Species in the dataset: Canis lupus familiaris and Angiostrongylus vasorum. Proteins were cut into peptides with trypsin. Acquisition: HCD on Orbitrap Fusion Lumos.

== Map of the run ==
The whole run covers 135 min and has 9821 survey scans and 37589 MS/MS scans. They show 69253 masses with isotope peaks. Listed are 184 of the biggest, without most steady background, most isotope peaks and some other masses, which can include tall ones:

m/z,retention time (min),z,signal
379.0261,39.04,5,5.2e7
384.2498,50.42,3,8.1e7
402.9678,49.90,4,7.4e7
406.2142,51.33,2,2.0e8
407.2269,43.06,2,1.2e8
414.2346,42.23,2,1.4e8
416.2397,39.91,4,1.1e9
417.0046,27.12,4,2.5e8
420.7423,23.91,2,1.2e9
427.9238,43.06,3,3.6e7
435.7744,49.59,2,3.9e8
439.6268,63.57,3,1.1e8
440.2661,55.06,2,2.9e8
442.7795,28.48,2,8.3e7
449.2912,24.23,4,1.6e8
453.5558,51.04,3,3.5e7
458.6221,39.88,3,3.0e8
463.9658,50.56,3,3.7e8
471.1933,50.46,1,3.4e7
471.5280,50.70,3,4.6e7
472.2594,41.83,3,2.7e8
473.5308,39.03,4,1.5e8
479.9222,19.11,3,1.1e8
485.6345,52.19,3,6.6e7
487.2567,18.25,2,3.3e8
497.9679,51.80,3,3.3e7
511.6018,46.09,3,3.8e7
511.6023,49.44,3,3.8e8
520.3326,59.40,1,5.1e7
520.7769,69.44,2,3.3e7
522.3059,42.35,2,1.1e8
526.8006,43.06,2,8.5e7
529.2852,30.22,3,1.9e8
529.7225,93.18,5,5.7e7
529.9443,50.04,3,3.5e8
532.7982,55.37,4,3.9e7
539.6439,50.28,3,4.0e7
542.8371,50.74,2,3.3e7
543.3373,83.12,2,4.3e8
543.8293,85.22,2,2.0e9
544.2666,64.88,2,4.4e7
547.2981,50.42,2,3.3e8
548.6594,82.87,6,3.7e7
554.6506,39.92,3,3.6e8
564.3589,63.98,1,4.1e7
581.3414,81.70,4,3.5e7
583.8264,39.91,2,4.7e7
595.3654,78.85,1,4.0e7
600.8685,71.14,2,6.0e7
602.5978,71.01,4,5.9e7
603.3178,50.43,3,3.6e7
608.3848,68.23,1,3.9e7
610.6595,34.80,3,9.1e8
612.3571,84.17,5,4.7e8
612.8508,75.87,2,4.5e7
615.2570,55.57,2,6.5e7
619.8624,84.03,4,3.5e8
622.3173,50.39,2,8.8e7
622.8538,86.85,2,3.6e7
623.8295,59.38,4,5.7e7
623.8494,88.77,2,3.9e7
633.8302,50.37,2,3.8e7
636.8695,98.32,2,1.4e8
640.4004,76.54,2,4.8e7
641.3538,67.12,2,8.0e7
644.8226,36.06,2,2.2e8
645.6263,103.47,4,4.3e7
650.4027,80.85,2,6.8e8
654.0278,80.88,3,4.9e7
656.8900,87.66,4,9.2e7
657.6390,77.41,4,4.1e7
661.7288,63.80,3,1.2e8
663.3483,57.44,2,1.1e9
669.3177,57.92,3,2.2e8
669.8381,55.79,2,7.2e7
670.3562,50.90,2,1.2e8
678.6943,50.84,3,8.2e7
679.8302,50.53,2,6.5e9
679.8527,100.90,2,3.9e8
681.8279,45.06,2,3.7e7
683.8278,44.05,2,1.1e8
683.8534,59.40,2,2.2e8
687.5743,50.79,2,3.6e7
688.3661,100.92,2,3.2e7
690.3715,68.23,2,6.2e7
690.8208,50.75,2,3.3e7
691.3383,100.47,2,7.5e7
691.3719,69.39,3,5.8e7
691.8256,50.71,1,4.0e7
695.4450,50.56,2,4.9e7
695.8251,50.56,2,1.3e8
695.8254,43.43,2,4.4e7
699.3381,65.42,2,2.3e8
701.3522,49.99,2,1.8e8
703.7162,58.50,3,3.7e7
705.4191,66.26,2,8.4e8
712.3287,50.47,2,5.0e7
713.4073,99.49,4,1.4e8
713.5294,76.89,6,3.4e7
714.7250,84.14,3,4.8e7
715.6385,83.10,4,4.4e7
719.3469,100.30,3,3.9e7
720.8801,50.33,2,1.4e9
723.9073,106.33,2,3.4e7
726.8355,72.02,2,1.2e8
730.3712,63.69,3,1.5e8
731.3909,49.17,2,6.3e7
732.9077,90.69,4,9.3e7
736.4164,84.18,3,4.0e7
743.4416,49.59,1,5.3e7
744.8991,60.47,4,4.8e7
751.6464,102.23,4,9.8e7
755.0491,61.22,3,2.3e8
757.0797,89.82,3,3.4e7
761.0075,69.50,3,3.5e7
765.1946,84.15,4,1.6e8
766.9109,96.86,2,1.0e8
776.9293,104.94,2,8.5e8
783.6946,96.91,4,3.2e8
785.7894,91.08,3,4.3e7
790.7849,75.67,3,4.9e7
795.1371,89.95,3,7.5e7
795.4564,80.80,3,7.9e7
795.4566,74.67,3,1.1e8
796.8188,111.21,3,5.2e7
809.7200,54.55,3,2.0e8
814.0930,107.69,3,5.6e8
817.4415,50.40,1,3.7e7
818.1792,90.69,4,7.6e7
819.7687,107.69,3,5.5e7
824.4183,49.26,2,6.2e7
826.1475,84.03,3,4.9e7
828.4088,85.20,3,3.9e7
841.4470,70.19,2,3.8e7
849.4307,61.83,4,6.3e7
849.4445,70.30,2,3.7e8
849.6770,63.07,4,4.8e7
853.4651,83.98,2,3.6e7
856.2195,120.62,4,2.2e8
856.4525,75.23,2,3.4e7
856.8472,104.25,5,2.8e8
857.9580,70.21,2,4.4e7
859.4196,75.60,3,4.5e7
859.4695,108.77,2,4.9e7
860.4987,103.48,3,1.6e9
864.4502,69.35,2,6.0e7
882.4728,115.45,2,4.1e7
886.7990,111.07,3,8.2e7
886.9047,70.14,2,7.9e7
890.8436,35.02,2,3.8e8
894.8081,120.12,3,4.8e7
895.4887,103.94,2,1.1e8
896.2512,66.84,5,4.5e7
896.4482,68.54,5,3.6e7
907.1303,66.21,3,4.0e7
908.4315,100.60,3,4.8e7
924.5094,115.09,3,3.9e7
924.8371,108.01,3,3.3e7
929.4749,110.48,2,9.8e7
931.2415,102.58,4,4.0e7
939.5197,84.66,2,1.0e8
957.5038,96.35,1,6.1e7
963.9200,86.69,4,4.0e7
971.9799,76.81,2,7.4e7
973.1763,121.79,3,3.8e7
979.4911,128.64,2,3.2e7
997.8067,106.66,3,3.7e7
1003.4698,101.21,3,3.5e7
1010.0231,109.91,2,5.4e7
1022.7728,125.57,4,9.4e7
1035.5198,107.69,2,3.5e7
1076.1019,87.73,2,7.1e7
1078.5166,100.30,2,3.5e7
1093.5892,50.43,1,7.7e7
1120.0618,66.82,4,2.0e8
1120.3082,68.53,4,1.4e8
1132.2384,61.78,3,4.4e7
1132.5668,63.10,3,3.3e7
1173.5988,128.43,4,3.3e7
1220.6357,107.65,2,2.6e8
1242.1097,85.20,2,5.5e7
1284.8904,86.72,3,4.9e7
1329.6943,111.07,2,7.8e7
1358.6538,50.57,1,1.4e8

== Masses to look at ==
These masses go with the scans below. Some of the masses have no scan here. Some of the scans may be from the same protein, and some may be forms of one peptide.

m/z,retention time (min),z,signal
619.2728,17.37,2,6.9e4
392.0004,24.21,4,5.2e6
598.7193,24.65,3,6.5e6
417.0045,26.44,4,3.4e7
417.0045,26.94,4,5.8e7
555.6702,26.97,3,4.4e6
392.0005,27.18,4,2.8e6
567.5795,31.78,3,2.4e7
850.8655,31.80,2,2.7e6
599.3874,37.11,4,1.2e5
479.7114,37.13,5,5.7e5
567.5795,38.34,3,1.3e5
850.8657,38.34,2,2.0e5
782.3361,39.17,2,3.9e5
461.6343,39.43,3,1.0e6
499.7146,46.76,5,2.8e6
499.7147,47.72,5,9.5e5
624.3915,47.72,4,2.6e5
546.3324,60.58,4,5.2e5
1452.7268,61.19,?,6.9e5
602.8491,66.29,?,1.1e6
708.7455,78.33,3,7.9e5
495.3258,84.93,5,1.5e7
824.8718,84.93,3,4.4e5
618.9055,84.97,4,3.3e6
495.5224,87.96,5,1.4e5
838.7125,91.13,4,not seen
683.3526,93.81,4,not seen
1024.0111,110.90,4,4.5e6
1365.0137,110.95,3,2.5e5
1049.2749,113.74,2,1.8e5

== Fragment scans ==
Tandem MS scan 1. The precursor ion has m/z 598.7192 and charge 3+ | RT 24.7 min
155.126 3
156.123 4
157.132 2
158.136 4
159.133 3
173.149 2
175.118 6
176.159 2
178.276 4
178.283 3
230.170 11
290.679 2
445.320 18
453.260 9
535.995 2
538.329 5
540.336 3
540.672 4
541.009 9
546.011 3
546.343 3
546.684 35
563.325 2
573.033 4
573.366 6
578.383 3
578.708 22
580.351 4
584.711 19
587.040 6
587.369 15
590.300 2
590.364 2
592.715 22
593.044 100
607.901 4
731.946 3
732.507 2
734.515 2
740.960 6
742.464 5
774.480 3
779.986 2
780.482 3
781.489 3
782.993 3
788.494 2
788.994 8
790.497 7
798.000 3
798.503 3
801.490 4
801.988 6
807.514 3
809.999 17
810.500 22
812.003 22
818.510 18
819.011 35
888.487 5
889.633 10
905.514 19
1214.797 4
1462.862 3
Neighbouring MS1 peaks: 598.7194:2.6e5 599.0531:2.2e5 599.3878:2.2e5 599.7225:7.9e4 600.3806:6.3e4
Peak assignments: 175.118 is y1 | 889.633 is y3 | 445.320 is y3^2+ | 1214.797 is y6 | 607.901 is y6^2+ | 580.351 is b3 | 290.679 is b3^2+ | 905.514 is b6 | 453.260 is b6^2+ | 563.325 is b3-17 | 888.487 is b6-17 | 592.715 is precursor-18^3+ | 593.044 is precursor-17^3+ | 230.170 is tag ion
Plausible peptides:
#1 (tmt)-GHRPLDK(tmt)K(tmt)R (confidence 0.90)

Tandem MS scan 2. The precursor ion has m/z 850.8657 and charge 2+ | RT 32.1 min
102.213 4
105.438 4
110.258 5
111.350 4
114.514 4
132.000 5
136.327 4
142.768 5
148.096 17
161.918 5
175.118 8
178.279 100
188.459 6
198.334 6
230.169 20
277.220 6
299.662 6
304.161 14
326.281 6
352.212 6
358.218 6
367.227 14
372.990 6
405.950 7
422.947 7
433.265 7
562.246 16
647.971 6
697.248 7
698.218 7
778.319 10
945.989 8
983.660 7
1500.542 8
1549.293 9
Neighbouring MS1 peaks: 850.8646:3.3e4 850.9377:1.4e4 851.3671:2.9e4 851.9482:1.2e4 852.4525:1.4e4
Peak assignments: 175.118 is y1 | 304.161 is y2 | 562.246 is y4 | 778.319 is y6 | 367.227 is b1 | 230.169 is tag ion
Plausible peptides:
#1 (tmt)-HYYDDTDEEER (confidence 0.99)

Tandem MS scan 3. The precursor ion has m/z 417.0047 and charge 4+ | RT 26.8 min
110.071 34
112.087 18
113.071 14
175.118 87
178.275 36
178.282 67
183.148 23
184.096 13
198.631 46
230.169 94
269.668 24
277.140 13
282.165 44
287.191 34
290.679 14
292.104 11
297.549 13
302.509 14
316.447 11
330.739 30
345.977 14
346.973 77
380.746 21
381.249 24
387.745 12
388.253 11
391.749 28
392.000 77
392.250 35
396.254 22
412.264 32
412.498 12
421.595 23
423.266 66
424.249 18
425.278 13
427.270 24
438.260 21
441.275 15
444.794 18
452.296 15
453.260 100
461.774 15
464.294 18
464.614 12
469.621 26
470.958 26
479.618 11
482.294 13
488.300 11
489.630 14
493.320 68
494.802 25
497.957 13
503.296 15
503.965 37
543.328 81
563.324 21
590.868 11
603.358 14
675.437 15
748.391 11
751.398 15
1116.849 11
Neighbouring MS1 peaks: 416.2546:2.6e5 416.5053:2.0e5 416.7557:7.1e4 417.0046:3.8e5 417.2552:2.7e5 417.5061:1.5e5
Against scan 1, this peptide measures about 129.15 Da lighter. The peaks in common include scan 1's b3^2+, b6^2+ and y1. Moved by the same mass, divided by the ion's charge: that scan's y3^2+ to 380.746, y6^2+ to 543.328.
Peak assignments: 175.118 is y1 | 380.746 is y3^2+ | 438.260 is y4^2+ | 494.802 is y5^2+ | 543.328 is y6^2+ | 287.191 is b1 | 424.249 is b2 | 290.679 is b3^2+ | 453.260 is b6^2+ | 302.509 is b6^3+ | 563.324 is b3-17 | 282.165 is b3-17^2+ | 396.254 is a2 | 412.498 is precursor-18^4+ | 110.071 is immonium H | 112.087 is immonium R-17 | 230.169 is tag ion
Plausible peptides:
#1 (tmt)-GHRPLDK(succ)K(tmt)R (confidence 0.90)

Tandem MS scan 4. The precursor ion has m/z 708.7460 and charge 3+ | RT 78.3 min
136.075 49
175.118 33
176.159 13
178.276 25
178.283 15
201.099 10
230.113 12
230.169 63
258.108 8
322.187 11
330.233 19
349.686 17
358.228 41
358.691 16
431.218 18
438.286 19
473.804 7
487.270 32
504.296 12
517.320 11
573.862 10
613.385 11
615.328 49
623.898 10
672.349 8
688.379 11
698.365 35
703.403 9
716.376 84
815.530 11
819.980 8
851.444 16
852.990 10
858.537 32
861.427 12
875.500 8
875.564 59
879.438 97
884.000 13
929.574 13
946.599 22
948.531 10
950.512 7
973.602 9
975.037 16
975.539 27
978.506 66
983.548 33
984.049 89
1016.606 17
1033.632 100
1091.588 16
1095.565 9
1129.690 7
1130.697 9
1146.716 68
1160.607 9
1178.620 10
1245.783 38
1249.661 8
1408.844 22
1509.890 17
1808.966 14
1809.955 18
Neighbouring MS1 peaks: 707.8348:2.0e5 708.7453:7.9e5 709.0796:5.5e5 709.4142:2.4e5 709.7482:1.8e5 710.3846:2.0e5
Peak assignments: 175.118 is y1 | 322.187 is y2 | 875.564 is y5 | 438.286 is y5^2+ | 946.599 is y6 | 473.804 is y6^2+ | 1033.632 is y7 | 517.320 is y7^2+ | 1146.716 is y8 | 573.862 is y8^2+ | 1245.783 is y9 | 1408.844 is y10 | 1509.890 is y11 | 884.000 is y13^2+ | 358.228 is b1 | 487.270 is b2 | 615.328 is b3 | 716.376 is b4 | 879.438 is b5 | 978.506 is b6 | 1091.588 is b7 | 1178.620 is b8 | 1249.661 is b9 | 858.537 is y5-17 | 929.574 is y6-17 | 1016.606 is y7-17 | 1129.690 is y8-17 | 698.365 is b4-18 | 861.427 is b5-18 | 1160.607 is b8-18 | 330.233 is a1 | 688.379 is a4 | 851.444 is a5 | 950.512 is a6 | 230.113 is internal QT | 258.108 is internal EQ | 613.385 is internal SAPK(tmt) | 136.075 is immonium Y | 230.169 is tag ion | 1130.697 is y8-17 13C
Plausible peptides:
#1 (tmt)-QEQTYVISAPK(tmt)VFR (confidence 0.99)

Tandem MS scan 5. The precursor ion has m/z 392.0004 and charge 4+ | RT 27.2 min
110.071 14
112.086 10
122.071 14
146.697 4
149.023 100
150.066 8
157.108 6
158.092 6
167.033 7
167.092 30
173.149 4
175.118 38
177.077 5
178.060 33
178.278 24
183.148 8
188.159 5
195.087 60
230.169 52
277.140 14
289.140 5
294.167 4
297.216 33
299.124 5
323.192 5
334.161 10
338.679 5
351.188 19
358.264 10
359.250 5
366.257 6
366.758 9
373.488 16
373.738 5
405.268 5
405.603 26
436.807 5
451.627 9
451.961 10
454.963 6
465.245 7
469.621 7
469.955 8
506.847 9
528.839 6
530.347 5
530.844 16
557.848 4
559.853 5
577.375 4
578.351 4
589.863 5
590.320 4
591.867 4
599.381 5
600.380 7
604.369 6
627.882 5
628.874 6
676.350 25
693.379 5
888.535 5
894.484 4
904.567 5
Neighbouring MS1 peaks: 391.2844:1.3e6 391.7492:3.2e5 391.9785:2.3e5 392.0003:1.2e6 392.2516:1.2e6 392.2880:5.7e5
Relative to scan 1, the neutral mass is about 229.16 Da lighter. The peaks in common include scan 1's y1. Moved by the same mass, divided by the ion's charge: scan 1's b3 to 351.188, b6 to 676.350, b6^2+ to 338.679.
Peak assignments: 175.118 is y1 | 297.216 is y3^3+ | 405.603 is y6^3+ | 195.087 is b2 | 351.188 is b3 | 676.350 is b6 | 338.679 is b6^2+ | 157.108 is y1-18 | 158.092 is y1-17 | 436.807 is y3-17^2+ | 177.077 is b2-18 | 334.161 is b3-17 | 167.092 is a2 | 323.192 is a3 | 110.071 is immonium H | 112.086 is immonium R-17 | 230.169 is tag ion
Plausible peptides:
#1 GHRPLDK(tmt)K(tmt)R (confidence 0.85)

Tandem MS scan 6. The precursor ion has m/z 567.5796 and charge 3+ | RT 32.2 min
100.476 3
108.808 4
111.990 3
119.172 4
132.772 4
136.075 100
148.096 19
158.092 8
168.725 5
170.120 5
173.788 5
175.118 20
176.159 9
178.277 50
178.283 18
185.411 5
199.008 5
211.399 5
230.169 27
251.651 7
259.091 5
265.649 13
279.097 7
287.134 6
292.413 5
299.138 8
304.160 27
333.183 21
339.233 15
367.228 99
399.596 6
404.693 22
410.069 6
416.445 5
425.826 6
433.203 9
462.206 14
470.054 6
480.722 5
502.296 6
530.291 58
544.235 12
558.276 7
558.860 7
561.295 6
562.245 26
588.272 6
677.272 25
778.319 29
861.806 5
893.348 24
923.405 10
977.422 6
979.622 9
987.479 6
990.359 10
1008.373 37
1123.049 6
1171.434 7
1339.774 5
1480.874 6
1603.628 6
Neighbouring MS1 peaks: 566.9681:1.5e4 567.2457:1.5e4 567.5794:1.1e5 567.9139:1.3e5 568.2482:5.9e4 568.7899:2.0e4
Same neutral mass as scan 2, in a different charge state and at about the same time. Shared peaks include that scan's b1, y1, y2, y4 and y6.
Peak assignments: 175.118 is y1 | 304.160 is y2 | 433.203 is y3 | 562.245 is y4 | 677.272 is y5 | 778.319 is y6 | 893.348 is y7 | 1008.373 is y8 | 1171.434 is y9 | 367.228 is b1 | 530.291 is b2 | 265.649 is b2^2+ | 404.693 is b4^2+ | 923.405 is b5 | 462.206 is b5^2+ | 158.092 is y1-17 | 287.134 is y2-17 | 544.235 is y4-18 | 990.359 is y8-18 | 339.233 is a1 | 502.296 is a2 | 259.091 is internal EE | 279.097 is internal YD | 136.075 is immonium Y | 230.169 is tag ion
Plausible peptides:
#1 (tmt)-HYYDDTDEEER (confidence 0.99)

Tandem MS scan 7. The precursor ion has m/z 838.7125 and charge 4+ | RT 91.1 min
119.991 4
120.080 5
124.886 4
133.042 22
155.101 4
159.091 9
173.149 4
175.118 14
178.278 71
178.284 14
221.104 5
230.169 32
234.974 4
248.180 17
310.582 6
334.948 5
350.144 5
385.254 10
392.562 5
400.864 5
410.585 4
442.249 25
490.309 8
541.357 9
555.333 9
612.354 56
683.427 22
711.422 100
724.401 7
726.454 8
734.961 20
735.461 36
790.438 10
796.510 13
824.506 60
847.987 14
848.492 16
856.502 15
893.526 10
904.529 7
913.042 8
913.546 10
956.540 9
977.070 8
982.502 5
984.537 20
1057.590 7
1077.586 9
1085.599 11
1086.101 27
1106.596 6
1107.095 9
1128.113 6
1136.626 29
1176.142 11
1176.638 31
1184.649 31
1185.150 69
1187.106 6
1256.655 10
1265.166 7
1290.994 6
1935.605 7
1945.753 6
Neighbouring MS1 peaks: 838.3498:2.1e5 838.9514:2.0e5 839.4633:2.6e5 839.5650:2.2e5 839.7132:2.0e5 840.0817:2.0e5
Peak assignments: 175.118 is y1 | 385.254 is y3 | 541.357 is y4 | 734.961 is y10^2+ | 490.309 is y10^3+ | 856.502 is y12^2+ | 913.042 is y13^2+ | 977.070 is y14^2+ | 1085.599 is y16^2+ | 1184.649 is y18^2+ | 442.249 is b2 | 555.333 is b3 | 612.354 is b4 | 711.422 is b5 | 824.506 is b6 | 984.537 is b7 | 847.987 is y12-17^2+ | 904.529 is y13-17^2+ | 1176.142 is y18-17^2+ | 683.427 is a5 | 796.510 is a6 | 956.540 is a7 | 133.042 is immonium C(cam) | 230.169 is tag ion | 848.492 is y12-17^2+ 13C | 913.546 is y13^2+ 13C | 1086.101 is y16^2+ 13C | 1185.150 is y18^2+ 13C
Plausible peptides:
#1 (tmt)-PDLGVLC(cam)PTGC(cam)QLQDTLVK(tmt)QERPIR (confidence 0.99)

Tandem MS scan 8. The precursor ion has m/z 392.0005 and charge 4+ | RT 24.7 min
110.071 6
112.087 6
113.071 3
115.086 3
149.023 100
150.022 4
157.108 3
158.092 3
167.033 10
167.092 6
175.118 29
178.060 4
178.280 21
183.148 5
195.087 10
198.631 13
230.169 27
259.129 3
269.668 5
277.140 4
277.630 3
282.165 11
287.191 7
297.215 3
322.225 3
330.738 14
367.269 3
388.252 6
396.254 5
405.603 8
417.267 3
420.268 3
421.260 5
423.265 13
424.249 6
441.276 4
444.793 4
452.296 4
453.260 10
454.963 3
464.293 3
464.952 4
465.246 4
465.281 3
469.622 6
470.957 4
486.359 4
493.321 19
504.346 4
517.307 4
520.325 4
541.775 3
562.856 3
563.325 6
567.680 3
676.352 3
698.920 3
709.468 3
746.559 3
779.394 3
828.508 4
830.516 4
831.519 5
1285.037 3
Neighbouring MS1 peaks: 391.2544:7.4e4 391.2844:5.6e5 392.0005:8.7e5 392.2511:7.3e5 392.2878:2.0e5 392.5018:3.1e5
The same precursor as scan 5, but 2 min earlier. Recurring here: scan 5's b2, b6, y1, y3^3+ and y6^3+.
Peak assignments: 175.118 is y1 | 297.215 is y3^3+ | 405.603 is y6^3+ | 195.087 is b2 | 676.352 is b6 | 517.307 is b7^2+ | 464.293 is b8^3+ | 157.108 is y1-18 | 158.092 is y1-17 | 167.092 is a2 | 110.071 is immonium H | 112.087 is immonium R-17 | 230.169 is tag ion
Plausible peptides:
#1 GHRPLDK(tmt)K(tmt)R (confidence 0.95)

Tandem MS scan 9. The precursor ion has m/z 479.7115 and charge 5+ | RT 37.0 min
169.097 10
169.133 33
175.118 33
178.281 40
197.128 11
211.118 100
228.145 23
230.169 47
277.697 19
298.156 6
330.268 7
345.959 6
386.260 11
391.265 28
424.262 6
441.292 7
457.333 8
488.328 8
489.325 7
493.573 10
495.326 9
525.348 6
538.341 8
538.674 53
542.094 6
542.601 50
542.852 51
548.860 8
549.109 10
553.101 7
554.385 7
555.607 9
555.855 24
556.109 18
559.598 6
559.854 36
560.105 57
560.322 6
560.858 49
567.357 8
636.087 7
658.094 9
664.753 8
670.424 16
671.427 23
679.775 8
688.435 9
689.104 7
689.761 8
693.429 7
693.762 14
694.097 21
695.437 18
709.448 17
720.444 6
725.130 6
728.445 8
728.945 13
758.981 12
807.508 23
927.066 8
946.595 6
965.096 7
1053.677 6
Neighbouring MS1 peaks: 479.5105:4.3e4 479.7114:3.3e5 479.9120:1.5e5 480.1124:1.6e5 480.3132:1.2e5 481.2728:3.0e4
Peak assignments: 175.118 is y1 | 709.448 is y8^2+ | 758.981 is y9^2+ | 807.508 is y10^2+ | 538.674 is y10^3+ | 228.145 is b2 | 424.262 is b4 | 391.265 is b5^2+ | 489.325 is b7^2+ | 211.118 is b2-17 | 554.385 is internal PVK(tmt) | 230.169 is tag ion
Plausible peptides:
#1 ARPVK(tmt)PVASQK(tmt)K(tmt)LER (confidence 0.90)

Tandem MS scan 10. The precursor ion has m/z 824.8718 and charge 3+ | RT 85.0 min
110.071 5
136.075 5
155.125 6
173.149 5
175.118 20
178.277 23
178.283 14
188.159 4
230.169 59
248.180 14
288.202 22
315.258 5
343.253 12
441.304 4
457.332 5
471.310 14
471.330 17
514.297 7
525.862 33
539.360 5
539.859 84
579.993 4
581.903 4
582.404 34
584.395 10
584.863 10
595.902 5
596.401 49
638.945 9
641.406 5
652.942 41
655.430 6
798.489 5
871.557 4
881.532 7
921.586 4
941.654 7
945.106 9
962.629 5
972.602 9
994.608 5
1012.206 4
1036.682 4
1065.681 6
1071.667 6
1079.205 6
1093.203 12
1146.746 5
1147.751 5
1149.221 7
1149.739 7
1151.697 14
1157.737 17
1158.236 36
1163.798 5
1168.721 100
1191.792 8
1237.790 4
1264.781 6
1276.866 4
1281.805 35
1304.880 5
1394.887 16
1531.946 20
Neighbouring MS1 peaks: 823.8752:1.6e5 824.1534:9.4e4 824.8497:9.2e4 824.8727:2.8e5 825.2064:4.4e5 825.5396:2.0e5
Peak assignments: 175.118 is y1 | 288.202 is y2 | 514.297 is y4 | 871.557 is y5 | 972.602 is y6 | 1071.667 is y7 | 1168.721 is y8 | 584.863 is y8^2+ | 1281.805 is y9 | 641.406 is y9^2+ | 1394.887 is y10 | 1531.946 is y11 | 945.106 is y12^2+ | 1065.681 is y14^2+ | 343.253 is b1 | 471.310 is b2 | 584.395 is b3 | 941.654 is b4 | 471.330 is b4^2+ | 539.859 is b5^2+ | 1191.792 is b6 | 596.401 is b6^2+ | 1304.880 is b7 | 652.942 is b7^2+ | 1093.203 is b13^2+ | 1149.739 is b14^2+ | 1151.697 is y8-17 | 1264.781 is y9-17 | 315.258 is a1 | 1163.798 is a6 | 655.430 is internal PVTK(tmt) | 881.532 is internal PVTK(tmt)PE | 110.071 is immonium H | 230.169 is tag ion
Plausible peptides:
#1 (tmt)-LQIK(tmt)HLLPVTK(tmt)PEIR (confidence 0.99)

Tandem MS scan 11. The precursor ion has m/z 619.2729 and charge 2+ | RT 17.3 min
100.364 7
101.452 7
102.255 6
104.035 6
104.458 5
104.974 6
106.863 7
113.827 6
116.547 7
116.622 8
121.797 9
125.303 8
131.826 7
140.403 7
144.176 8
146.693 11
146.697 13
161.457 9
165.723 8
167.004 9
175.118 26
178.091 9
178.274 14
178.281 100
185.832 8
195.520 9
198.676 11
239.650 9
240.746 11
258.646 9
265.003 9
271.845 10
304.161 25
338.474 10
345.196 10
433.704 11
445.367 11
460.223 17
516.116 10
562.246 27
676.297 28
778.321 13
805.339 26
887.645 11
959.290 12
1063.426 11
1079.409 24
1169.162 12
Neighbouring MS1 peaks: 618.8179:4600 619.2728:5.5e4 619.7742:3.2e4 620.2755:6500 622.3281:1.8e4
Relative to scan 2, this peptide measures about 463.19 Da lighter. The peaks in common include that scan's y1, y2, y4 and y6.
Peak assignments: 175.118 is y1 | 304.161 is y2 | 562.246 is y4 | 778.321 is y6 | 345.196 is b1 | 460.223 is b2 | 676.297 is b4 | 805.339 is b5 | 1063.426 is b7
Plausible peptides:
#1 (tmt)-DDTDEEER (confidence 0.99)

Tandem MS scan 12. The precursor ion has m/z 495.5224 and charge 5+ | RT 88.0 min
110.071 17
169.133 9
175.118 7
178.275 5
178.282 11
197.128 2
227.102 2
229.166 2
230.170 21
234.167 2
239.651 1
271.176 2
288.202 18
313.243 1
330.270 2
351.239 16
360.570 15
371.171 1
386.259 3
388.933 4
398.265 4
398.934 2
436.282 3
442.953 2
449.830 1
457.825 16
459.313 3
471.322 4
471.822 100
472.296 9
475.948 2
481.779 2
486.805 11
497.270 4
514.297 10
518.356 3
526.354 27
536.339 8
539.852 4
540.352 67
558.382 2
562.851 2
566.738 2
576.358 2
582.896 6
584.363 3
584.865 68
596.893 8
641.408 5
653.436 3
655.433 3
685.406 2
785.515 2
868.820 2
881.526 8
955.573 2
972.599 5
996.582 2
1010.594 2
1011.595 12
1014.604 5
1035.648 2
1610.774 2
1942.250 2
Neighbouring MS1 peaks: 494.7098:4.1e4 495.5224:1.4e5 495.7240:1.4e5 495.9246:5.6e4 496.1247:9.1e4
Against scan 10, the neutral mass is about 0.98 Da heavier. Recurring here: scan 10's y1, y2, y4, y6, y8^2+ and y9^2+. Shifted by that mass, divided by the ion's charge: that scan's b2 to 472.296, b4^2+ to 471.822, b5^2+ to 540.352, b6^2+ to 596.893, b7^2+ to 653.436.
Peak assignments: 175.118 is y1 | 288.202 is y2 | 514.297 is y4 | 436.282 is y5^2+ | 972.599 is y6 | 486.805 is y6^2+ | 536.339 is y7^2+ | 584.865 is y8^2+ | 641.408 is y9^2+ | 472.296 is b2 | 471.822 is b4^2+ | 540.352 is b5^2+ | 360.570 is b5^3+ | 596.893 is b6^2+ | 398.265 is b6^3+ | 653.436 is b7^2+ | 271.176 is y2-17 | 497.270 is y4-17 | 955.573 is y6-17 | 169.133 is internal PV-28 | 197.128 is internal PV | 227.102 is internal PE | 459.313 is internal TK(tmt) | 558.382 is internal VTK(tmt) | 584.363 is internal K(tmt)PE | 655.433 is internal PVTK(tmt) | 685.406 is internal TK(tmt)PE | 881.526 is internal PVTK(tmt)PE | 110.071 is immonium H | 230.170 is tag ion
Plausible peptides:
#1 (tmt)-LQ(deam)IK(tmt)HLLPVTK(tmt)PEIR (confidence 0.98)

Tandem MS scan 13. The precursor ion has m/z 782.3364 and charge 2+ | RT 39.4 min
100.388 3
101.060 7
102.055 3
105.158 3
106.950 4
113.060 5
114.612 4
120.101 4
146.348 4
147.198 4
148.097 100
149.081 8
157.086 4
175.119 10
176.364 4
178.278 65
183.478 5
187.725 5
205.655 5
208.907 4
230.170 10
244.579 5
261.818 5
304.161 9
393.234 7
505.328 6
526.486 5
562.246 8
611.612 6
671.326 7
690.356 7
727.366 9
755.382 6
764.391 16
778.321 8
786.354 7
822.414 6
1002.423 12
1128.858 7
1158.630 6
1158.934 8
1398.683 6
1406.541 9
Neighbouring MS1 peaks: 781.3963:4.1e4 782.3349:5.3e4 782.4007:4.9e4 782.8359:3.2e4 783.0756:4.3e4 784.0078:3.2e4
Against scan 2, the neutral mass is about 137.06 Da lighter. The peaks in common include that scan's y1, y2, y4 and y6.
Peak assignments: 175.119 is y1 | 304.161 is y2 | 562.246 is y4 | 778.321 is y6 | 393.234 is b1 | 671.326 is b3 | 786.354 is b4 | 1002.423 is b6 | 102.055 is immonium E | 230.170 is tag ion
Plausible peptides:
#1 (tmt)-YYDDTDEEER (confidence 0.99)

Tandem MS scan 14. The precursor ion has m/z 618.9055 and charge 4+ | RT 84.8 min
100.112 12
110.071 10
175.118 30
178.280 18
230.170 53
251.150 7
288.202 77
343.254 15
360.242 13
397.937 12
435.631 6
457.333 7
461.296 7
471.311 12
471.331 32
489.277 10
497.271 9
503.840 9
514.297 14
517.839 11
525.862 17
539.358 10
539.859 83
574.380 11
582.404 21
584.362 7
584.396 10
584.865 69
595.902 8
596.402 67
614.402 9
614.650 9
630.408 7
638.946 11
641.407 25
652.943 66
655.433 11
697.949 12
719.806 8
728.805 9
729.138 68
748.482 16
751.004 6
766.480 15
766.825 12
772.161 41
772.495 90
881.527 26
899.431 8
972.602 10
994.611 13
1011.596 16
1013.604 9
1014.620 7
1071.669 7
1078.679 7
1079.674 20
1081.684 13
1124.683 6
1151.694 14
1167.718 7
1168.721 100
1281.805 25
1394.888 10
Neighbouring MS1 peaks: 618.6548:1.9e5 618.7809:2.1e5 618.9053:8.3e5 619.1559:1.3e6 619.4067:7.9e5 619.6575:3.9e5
The same neutral mass as scan 10, in a different charge state and at about the same time. Shared peaks include scan 10's y4, y6, y7, y8, y8^2+, y9, y9^2+ and y10.
Peak assignments: 175.118 is y1 | 288.202 is y2 | 514.297 is y4 | 972.602 is y6 | 1071.669 is y7 | 1168.721 is y8 | 584.865 is y8^2+ | 1281.805 is y9 | 641.407 is y9^2+ | 1394.888 is y10 | 697.949 is y10^2+ | 766.480 is y11^2+ | 630.408 is y12^3+ | 343.254 is b1 | 471.311 is b2 | 584.396 is b3 | 471.331 is b4^2+ | 539.859 is b5^2+ | 360.242 is b5^3+ | 596.402 is b6^2+ | 397.937 is b6^3+ | 652.943 is b7^2+ | 435.631 is b7^3+ | 751.004 is b9^2+ | 729.138 is b13^3+ | 766.825 is b14^3+ | 497.271 is y4-17 | 1151.694 is y8-17 | 614.402 is precursor-18^4+ | 614.650 is precursor-17^4+ | 251.150 is internal HL | 584.362 is internal K(tmt)PE | 655.433 is internal PVTK(tmt) | 881.527 is internal PVTK(tmt)PE | 110.071 is immonium H | 230.170 is tag ion
Plausible peptides:
#1 (tmt)-LQIK(tmt)HLLPVTK(tmt)PEIR (confidence 0.99)

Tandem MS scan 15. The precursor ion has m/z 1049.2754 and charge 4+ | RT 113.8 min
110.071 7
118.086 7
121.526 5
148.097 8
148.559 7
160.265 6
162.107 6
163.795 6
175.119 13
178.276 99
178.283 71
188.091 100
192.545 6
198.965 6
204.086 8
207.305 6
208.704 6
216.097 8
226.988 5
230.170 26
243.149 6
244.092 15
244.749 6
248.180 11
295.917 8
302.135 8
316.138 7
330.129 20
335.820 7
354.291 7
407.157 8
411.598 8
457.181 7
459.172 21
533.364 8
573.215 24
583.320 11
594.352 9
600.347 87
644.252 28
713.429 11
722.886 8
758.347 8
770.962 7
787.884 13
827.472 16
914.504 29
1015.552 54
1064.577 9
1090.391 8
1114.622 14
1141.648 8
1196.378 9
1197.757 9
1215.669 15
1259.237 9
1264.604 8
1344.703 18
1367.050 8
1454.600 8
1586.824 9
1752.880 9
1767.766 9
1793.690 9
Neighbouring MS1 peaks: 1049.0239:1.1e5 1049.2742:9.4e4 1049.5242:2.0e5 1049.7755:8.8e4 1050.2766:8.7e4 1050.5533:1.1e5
Peak assignments: 175.119 is y1 | 600.347 is y5 | 713.429 is y6 | 827.472 is y7 | 914.504 is y8 | 1015.552 is y9 | 1114.622 is y10 | 1215.669 is y11 | 1344.703 is y12 | 1586.824 is y14 | 1264.604 is b30^3+ | 583.320 is y5-17 | 407.157 is internal NEY | 110.071 is immonium H | 230.170 is tag ion
Plausible peptides:
#1 (tmt)-DNENAINEYSSELEK(succ)HQLYIEETVTSNIPTNLR isolated at M+1 (confidence 0.30)

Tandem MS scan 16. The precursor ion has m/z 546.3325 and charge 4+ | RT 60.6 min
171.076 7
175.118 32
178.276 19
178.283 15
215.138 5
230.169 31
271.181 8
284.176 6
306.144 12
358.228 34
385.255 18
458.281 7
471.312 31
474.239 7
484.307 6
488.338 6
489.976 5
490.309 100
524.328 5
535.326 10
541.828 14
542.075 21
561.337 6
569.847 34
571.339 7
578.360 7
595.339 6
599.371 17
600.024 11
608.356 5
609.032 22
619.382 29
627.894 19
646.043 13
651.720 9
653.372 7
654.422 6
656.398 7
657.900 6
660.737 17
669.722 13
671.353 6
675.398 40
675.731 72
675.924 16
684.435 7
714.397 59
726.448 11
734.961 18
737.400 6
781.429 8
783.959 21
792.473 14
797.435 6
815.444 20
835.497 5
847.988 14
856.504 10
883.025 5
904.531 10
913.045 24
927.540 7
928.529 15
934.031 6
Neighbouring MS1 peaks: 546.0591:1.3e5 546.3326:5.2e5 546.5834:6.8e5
Against scan 7, this peptide measures about 1169.52 Da lighter. Shared peaks include scan 7's y1, y3, y10^2+, y10^3+, y12^2+ and y13^2+.
Peak assignments: 175.118 is y1 | 385.255 is y3 | 271.181 is y4^2+ | 578.360 is y7^2+ | 627.894 is y8^2+ | 684.435 is y9^2+ | 734.961 is y10^2+ | 490.309 is y10^3+ | 792.473 is y11^2+ | 856.504 is y12^2+ | 571.339 is y12^3+ | 913.045 is y13^2+ | 609.032 is y13^3+ | 358.228 is b1 | 471.312 is b2 | 599.371 is b3 | 714.397 is b4 | 815.444 is b5 | 928.529 is b6 | 600.024 is b11^3+ | 524.328 is y4-17 | 653.372 is y5-17 | 781.429 is y6-17 | 569.847 is y7-17^2+ | 619.382 is y8-17^2+ | 675.924 is y9-17^2+ | 726.448 is y10-17^2+ | 783.959 is y11-17^2+ | 847.988 is y12-17^2+ | 904.531 is y13-17^2+ | 797.435 is b5-18 | 541.828 is precursor-18^4+ | 542.075 is precursor-17^4+ | 215.138 is internal TL | 230.169 is tag ion
Plausible peptides:
#1 (tmt)-QLQDTLVK(tmt)QERPIR (confidence 0.99)

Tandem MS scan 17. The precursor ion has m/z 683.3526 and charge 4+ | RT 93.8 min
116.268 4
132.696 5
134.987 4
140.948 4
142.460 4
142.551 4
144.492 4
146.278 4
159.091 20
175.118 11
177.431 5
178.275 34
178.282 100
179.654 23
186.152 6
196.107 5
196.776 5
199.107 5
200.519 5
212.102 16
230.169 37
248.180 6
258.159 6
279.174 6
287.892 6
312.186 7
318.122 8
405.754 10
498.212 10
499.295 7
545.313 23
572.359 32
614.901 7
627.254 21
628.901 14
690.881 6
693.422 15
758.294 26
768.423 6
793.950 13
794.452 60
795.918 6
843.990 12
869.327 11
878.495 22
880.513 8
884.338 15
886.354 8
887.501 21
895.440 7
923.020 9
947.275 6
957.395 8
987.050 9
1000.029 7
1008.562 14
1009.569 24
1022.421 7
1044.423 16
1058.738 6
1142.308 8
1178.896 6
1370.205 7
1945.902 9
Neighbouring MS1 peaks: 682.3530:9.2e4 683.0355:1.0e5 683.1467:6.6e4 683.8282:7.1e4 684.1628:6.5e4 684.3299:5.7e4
Peak assignments: 175.118 is y1 | 498.212 is y3 | 627.254 is y4 | 758.294 is y5 | 886.354 is y6 | 957.395 is y7 | 1044.423 is y8 | 545.313 is b2 | 572.359 is b5^2+ | 628.901 is b6^2+ | 693.422 is b7^2+ | 794.452 is b9^2+ | 843.990 is b10^2+ | 887.501 is b11^2+ | 923.020 is b12^2+ | 987.050 is b13^2+ | 318.122 is y2-17 | 869.327 is y6-17 | 878.495 is b11-18^2+ | 230.169 is tag ion
Plausible peptides:
#1 (tmt)-SK(succ)IQK(tmt)LESDVSAQMEYC(cam)R (confidence 0.80)

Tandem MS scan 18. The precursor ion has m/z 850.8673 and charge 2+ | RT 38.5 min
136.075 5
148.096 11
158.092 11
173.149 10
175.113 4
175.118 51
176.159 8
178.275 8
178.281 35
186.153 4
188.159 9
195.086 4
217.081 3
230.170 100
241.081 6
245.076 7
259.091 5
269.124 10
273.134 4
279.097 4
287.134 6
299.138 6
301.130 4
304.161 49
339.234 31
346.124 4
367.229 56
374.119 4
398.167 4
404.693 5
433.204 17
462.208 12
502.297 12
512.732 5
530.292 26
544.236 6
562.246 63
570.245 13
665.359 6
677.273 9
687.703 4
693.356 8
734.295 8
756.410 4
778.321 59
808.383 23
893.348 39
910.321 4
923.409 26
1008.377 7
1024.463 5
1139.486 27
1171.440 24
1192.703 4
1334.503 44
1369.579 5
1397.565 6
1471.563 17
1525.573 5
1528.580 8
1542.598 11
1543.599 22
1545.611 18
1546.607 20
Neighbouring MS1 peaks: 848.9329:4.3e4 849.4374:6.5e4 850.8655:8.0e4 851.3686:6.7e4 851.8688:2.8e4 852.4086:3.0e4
Same neutral mass as scan 6, at another charge, but 6 min later. Shared peaks include that scan's y2, y3, y4, y5, y6, y7, y8 and y9.
Peak assignments: 175.118 is y1 | 304.161 is y2 | 433.204 is y3 | 562.246 is y4 | 677.273 is y5 | 778.321 is y6 | 893.348 is y7 | 1008.377 is y8 | 1171.440 is y9 | 1334.503 is y10 | 367.229 is b1 | 530.292 is b2 | 693.356 is b3 | 808.383 is b4 | 923.409 is b5 | 462.208 is b5^2+ | 1024.463 is b6 | 512.732 is b6^2+ | 1139.486 is b7 | 570.245 is b7^2+ | 1397.565 is b9 | 158.092 is y1-17 | 287.134 is y2-17 | 544.236 is y4-18 | 339.234 is a1 | 502.297 is a2 | 665.359 is a3 | 1369.579 is a9 | 217.081 is internal DT | 241.081 is internal EE-18 | 245.076 is internal DE | 259.091 is internal EE | 279.097 is internal YD | 346.124 is internal TDE | 374.119 is internal DEE | 136.075 is immonium Y | 230.170 is tag ion
Plausible peptides:
#1 (tmt)-HYYDDTDEEER (confidence 0.99)

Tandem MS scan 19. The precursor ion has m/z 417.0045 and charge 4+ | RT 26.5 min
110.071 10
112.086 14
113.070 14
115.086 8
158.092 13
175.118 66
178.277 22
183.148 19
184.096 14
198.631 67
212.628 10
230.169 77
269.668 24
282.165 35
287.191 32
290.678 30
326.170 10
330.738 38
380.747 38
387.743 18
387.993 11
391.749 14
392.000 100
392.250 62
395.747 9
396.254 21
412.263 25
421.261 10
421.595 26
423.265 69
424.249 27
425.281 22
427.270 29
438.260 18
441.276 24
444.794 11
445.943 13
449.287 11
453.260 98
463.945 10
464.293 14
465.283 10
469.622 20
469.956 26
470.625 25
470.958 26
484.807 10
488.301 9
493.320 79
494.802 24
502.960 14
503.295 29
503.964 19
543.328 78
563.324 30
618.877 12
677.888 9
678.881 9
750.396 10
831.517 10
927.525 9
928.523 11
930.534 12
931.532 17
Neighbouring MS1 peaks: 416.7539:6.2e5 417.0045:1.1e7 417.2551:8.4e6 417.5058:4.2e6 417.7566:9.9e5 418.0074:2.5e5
Same precursor as scan 3 and at about the same time. A modification may sit on another residue here, which would move the fragments between the two sites. Shared peaks include scan 3's b2, b3^2+, b6^2+, y1, y3^2+, y4^2+, y5^2+ and y6^2+.
Peak assignments: 175.118 is y1 | 380.747 is y3^2+ | 438.260 is y4^2+ | 494.802 is y5^2+ | 543.328 is y6^2+ | 287.191 is b1 | 424.249 is b2 | 212.628 is b2^2+ | 290.678 is b3^2+ | 395.747 is b5^2+ | 453.260 is b6^2+ | 421.595 is b7^3+ | 158.092 is y1-17 | 563.324 is b3-17 | 282.165 is b3-17^2+ | 396.254 is a2 | 326.170 is internal PLD | 110.071 is immonium H | 112.086 is immonium R-17 | 230.169 is tag ion
Plausible peptides:
#1 (tmt)-GHRPLDK(tmt)K(succ)R (confidence 0.90)

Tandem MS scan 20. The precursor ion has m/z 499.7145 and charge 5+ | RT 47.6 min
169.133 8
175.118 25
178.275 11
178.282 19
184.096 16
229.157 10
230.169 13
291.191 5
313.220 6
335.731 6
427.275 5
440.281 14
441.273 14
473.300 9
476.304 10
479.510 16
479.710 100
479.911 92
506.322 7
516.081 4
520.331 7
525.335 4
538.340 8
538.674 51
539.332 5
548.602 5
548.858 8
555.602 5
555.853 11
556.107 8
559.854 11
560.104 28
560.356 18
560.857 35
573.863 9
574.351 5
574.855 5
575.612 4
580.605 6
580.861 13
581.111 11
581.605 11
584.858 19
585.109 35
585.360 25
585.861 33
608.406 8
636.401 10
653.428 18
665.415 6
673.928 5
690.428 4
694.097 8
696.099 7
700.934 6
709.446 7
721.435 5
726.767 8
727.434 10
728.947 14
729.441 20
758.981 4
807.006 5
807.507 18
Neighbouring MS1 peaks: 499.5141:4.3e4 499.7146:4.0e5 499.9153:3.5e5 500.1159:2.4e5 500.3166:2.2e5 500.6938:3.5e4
Relative to scan 9, this peptide measures about 100.01 Da heavier. The peaks in common include scan 9's y1, y8^2+, y9^2+, y10^2+ and y10^3+. Shifted by that mass, divided by the ion's charge: scan 9's b5^2+ to 441.273, b7^2+ to 539.332.
Peak assignments: 175.118 is y1 | 673.928 is y7^2+ | 709.446 is y8^2+ | 473.300 is y8^3+ | 758.981 is y9^2+ | 506.322 is y9^3+ | 807.507 is y10^2+ | 538.674 is y10^3+ | 229.157 is b2^2+ | 653.428 is b4 | 441.273 is b5^2+ | 539.332 is b7^2+ | 574.855 is b8^2+ | 574.351 is b11^3+ | 665.415 is y7-17^2+ | 700.934 is y8-17^2+ | 440.281 is b2-17 | 636.401 is b4-17 | 230.169 is tag ion
Plausible peptides:
#1 (tmt)-ARPVK(succ)PVASQK(tmt)K(tmt)LER (confidence 0.90)

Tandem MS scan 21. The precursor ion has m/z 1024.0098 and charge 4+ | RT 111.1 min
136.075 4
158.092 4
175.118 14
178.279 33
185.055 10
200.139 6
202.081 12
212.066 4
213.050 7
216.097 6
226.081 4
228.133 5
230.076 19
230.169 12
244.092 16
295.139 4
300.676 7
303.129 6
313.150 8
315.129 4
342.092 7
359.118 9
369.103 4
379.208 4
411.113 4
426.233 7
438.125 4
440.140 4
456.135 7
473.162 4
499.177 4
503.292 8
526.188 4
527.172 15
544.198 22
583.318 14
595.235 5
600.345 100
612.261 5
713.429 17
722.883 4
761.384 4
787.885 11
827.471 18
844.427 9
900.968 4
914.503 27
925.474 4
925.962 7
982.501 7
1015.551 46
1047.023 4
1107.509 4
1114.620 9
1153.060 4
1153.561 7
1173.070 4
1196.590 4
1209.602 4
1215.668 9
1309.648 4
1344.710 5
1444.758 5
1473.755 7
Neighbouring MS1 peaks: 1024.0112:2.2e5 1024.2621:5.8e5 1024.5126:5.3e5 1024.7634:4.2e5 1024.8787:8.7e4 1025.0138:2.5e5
Peak assignments: 175.118 is y1 | 503.292 is y4 | 600.345 is y5 | 300.676 is y5^2+ | 713.429 is y6 | 827.471 is y7 | 914.503 is y8 | 1015.551 is y9 | 1114.620 is y10 | 1215.668 is y11 | 1344.710 is y12 | 1473.755 is y13 | 230.076 is b2 | 359.118 is b3 | 473.162 is b4 | 544.198 is b5 | 158.092 is y1-17 | 583.318 is y5-17 | 212.066 is b2-18 | 213.050 is b2-17 | 342.092 is b3-17 | 456.135 is b4-17 | 526.188 is b5-18 | 527.172 is b5-17 | 1107.509 is b17-17^2+ | 202.081 is a2 | 200.139 is internal IN-28 | 216.097 is internal TN | 226.081 is internal NE-18 | 228.133 is internal IN | 244.092 is internal NE | 295.139 is internal PTN-18 | 303.129 is internal TSN | 313.150 is internal PTN | 315.129 is internal ENA | 379.208 is internal HQL | 426.233 is internal NIPT | 136.075 is immonium Y | 230.169 is tag ion
Plausible peptides:
#1 DNENAINEYSSELEK(tmt)HQLYIEETVTSNIPTNLR (confidence 0.90)

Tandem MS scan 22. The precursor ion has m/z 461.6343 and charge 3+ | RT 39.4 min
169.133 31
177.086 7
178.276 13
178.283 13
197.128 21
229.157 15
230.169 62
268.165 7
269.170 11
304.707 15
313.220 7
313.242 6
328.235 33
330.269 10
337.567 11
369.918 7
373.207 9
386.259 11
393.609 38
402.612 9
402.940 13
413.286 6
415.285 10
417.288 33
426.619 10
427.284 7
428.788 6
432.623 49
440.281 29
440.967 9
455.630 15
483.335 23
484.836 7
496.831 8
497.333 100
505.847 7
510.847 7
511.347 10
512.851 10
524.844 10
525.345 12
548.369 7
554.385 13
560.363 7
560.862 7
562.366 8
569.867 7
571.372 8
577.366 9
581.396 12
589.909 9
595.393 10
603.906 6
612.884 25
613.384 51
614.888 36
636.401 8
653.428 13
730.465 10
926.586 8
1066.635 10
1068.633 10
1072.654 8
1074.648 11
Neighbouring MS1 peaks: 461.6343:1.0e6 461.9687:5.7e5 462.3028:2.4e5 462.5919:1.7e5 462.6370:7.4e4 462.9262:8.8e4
Peak assignments: 177.086 is y2 | 373.207 is y4 | 730.465 is y5 | 926.586 is y7 | 229.157 is b2^2+ | 653.428 is b4 | 505.847 is b5^2+ | 603.906 is b7^2+ | 440.281 is b2-17 | 269.170 is b3-17^2+ | 636.401 is b4-17 | 497.333 is b5-17^2+ | 595.393 is b7-17^2+ | 455.630 is precursor-18^3+ | 268.165 is internal PVA | 554.385 is internal PVK(tmt) | 230.169 is tag ion
Plausible peptides:
#1 (tmt)-ARPVK(tmt)PVAS (confidence 0.98)

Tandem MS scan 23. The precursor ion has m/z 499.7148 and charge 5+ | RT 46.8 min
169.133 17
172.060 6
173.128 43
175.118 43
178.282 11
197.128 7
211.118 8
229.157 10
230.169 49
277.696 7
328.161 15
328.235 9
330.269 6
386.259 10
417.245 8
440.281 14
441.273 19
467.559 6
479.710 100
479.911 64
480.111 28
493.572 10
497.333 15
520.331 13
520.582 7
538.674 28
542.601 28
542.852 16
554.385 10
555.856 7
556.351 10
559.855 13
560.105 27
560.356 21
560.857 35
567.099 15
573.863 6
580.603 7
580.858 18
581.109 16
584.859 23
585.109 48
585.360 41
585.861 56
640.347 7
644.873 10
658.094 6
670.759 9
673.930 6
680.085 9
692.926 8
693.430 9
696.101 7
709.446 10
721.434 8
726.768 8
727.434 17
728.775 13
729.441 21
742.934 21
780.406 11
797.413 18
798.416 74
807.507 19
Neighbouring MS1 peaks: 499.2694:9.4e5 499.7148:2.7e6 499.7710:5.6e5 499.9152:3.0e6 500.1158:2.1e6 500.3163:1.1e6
Peak assignments: 175.118 is y1 | 417.245 is y3 | 673.930 is y7^2+ | 709.446 is y8^2+ | 807.507 is y10^2+ | 538.674 is y10^3+ | 680.085 is y13^3+ | 229.157 is b2^2+ | 441.273 is b5^2+ | 440.281 is b2-17 | 230.169 is tag ion
Plausible peptides:
#1 (tmt)-ARPVK(succ)PVASQK(tmt)K(tmt)LER (confidence 0.35)

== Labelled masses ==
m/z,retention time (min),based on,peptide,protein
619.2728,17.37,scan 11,(tmt)-DDTDEEER,FGB
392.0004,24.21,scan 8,GHRPLDK(tmt)K(tmt)R,FGB
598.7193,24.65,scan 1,(tmt)-GHRPLDK(tmt)K(tmt)R,FGB
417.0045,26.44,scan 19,(tmt)-GHRPLDK(tmt)K(succ)R,FGB
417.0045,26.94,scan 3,(tmt)-GHRPLDK(succ)K(tmt)R,FGB
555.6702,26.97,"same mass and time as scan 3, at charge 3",(tmt)-GHRPLDK(succ)K(tmt)R,FGB
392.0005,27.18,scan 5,GHRPLDK(tmt)K(tmt)R,FGB
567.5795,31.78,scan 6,(tmt)-HYYDDTDEEER,FGB
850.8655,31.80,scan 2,(tmt)-HYYDDTDEEER,FGB
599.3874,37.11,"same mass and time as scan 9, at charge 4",ARPVK(tmt)PVASQK(tmt)K(tmt)LER,FGB
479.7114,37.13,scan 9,ARPVK(tmt)PVASQK(tmt)K(tmt)LER,FGB
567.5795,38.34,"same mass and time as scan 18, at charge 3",(tmt)-HYYDDTDEEER,FGB
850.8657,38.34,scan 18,(tmt)-HYYDDTDEEER,FGB
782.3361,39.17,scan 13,(tmt)-YYDDTDEEER,FGB
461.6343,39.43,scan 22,(tmt)-ARPVK(tmt)PVAS,FGB
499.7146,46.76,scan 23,(tmt)-ARPVK(succ)PVASQK(tmt)K(tmt)LER (only a guess),"FGB, if the peptide is right"
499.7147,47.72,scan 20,(tmt)-ARPVK(succ)PVASQK(tmt)K(tmt)LER,FGB
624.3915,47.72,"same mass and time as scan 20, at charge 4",(tmt)-ARPVK(succ)PVASQK(tmt)K(tmt)LER,FGB
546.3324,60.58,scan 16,(tmt)-QLQDTLVK(tmt)QERPIR,FGB
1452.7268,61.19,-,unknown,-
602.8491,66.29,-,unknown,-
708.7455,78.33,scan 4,(tmt)-QEQTYVISAPK(tmt)VFR,Complement C5 (A0A8I3NVC1)
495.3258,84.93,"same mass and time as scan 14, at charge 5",(tmt)-LQIK(tmt)HLLPVTK(tmt)PEIR,Complement C5 (A0A8I3NVC1)
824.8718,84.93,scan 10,(tmt)-LQIK(tmt)HLLPVTK(tmt)PEIR,Complement C5 (A0A8I3NVC1)
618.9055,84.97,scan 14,(tmt)-LQIK(tmt)HLLPVTK(tmt)PEIR,Complement C5 (A0A8I3NVC1)
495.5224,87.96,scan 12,(tmt)-LQ(deam)IK(tmt)HLLPVTK(tmt)PEIR,Complement C5 (A0A8I3NVC1)
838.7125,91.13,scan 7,(tmt)-PDLGVLC(cam)PTGC(cam)QLQDTLVK(tmt)QERPIR,FGB
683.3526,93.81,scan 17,(tmt)-SK(succ)IQK(tmt)LESDVSAQMEYC(cam)R (uncertain),"FGB, if the peptide is right"
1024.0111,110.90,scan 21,DNENAINEYSSELEK(tmt)HQLYIEETVTSNIPTNLR,FGB
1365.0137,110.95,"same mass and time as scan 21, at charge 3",DNENAINEYSSELEK(tmt)HQLYIEETVTSNIPTNLR,FGB
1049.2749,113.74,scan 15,(tmt)-DNENAINEYSSELEK(succ)HQLYIEETVTSNIPTNLR isolated at M+1 (only a guess),"FGB, if the peptide is right"

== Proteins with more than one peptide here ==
- Scans 1, 2, 3, 5, 6, 7, 8, 9, 11, 13, 16, 18, 19, 20, 21 and 22: 9 peptides of Fibrinogen beta chain (FGB, A0A8C0SGZ1, Canis lupus). These scans cover residues 30-40, 49-57, 77-91, 104-128 and 168-200 of its 495 residues. Scans 15, 17 and 23 may belong here too.
- Scans 4, 10, 12 and 14: 2 peptides of Complement C5 (C5, A0A8I3NVC1, Canis lupus). These scans cover residues 19-32 and 751-765 of its 1680 residues.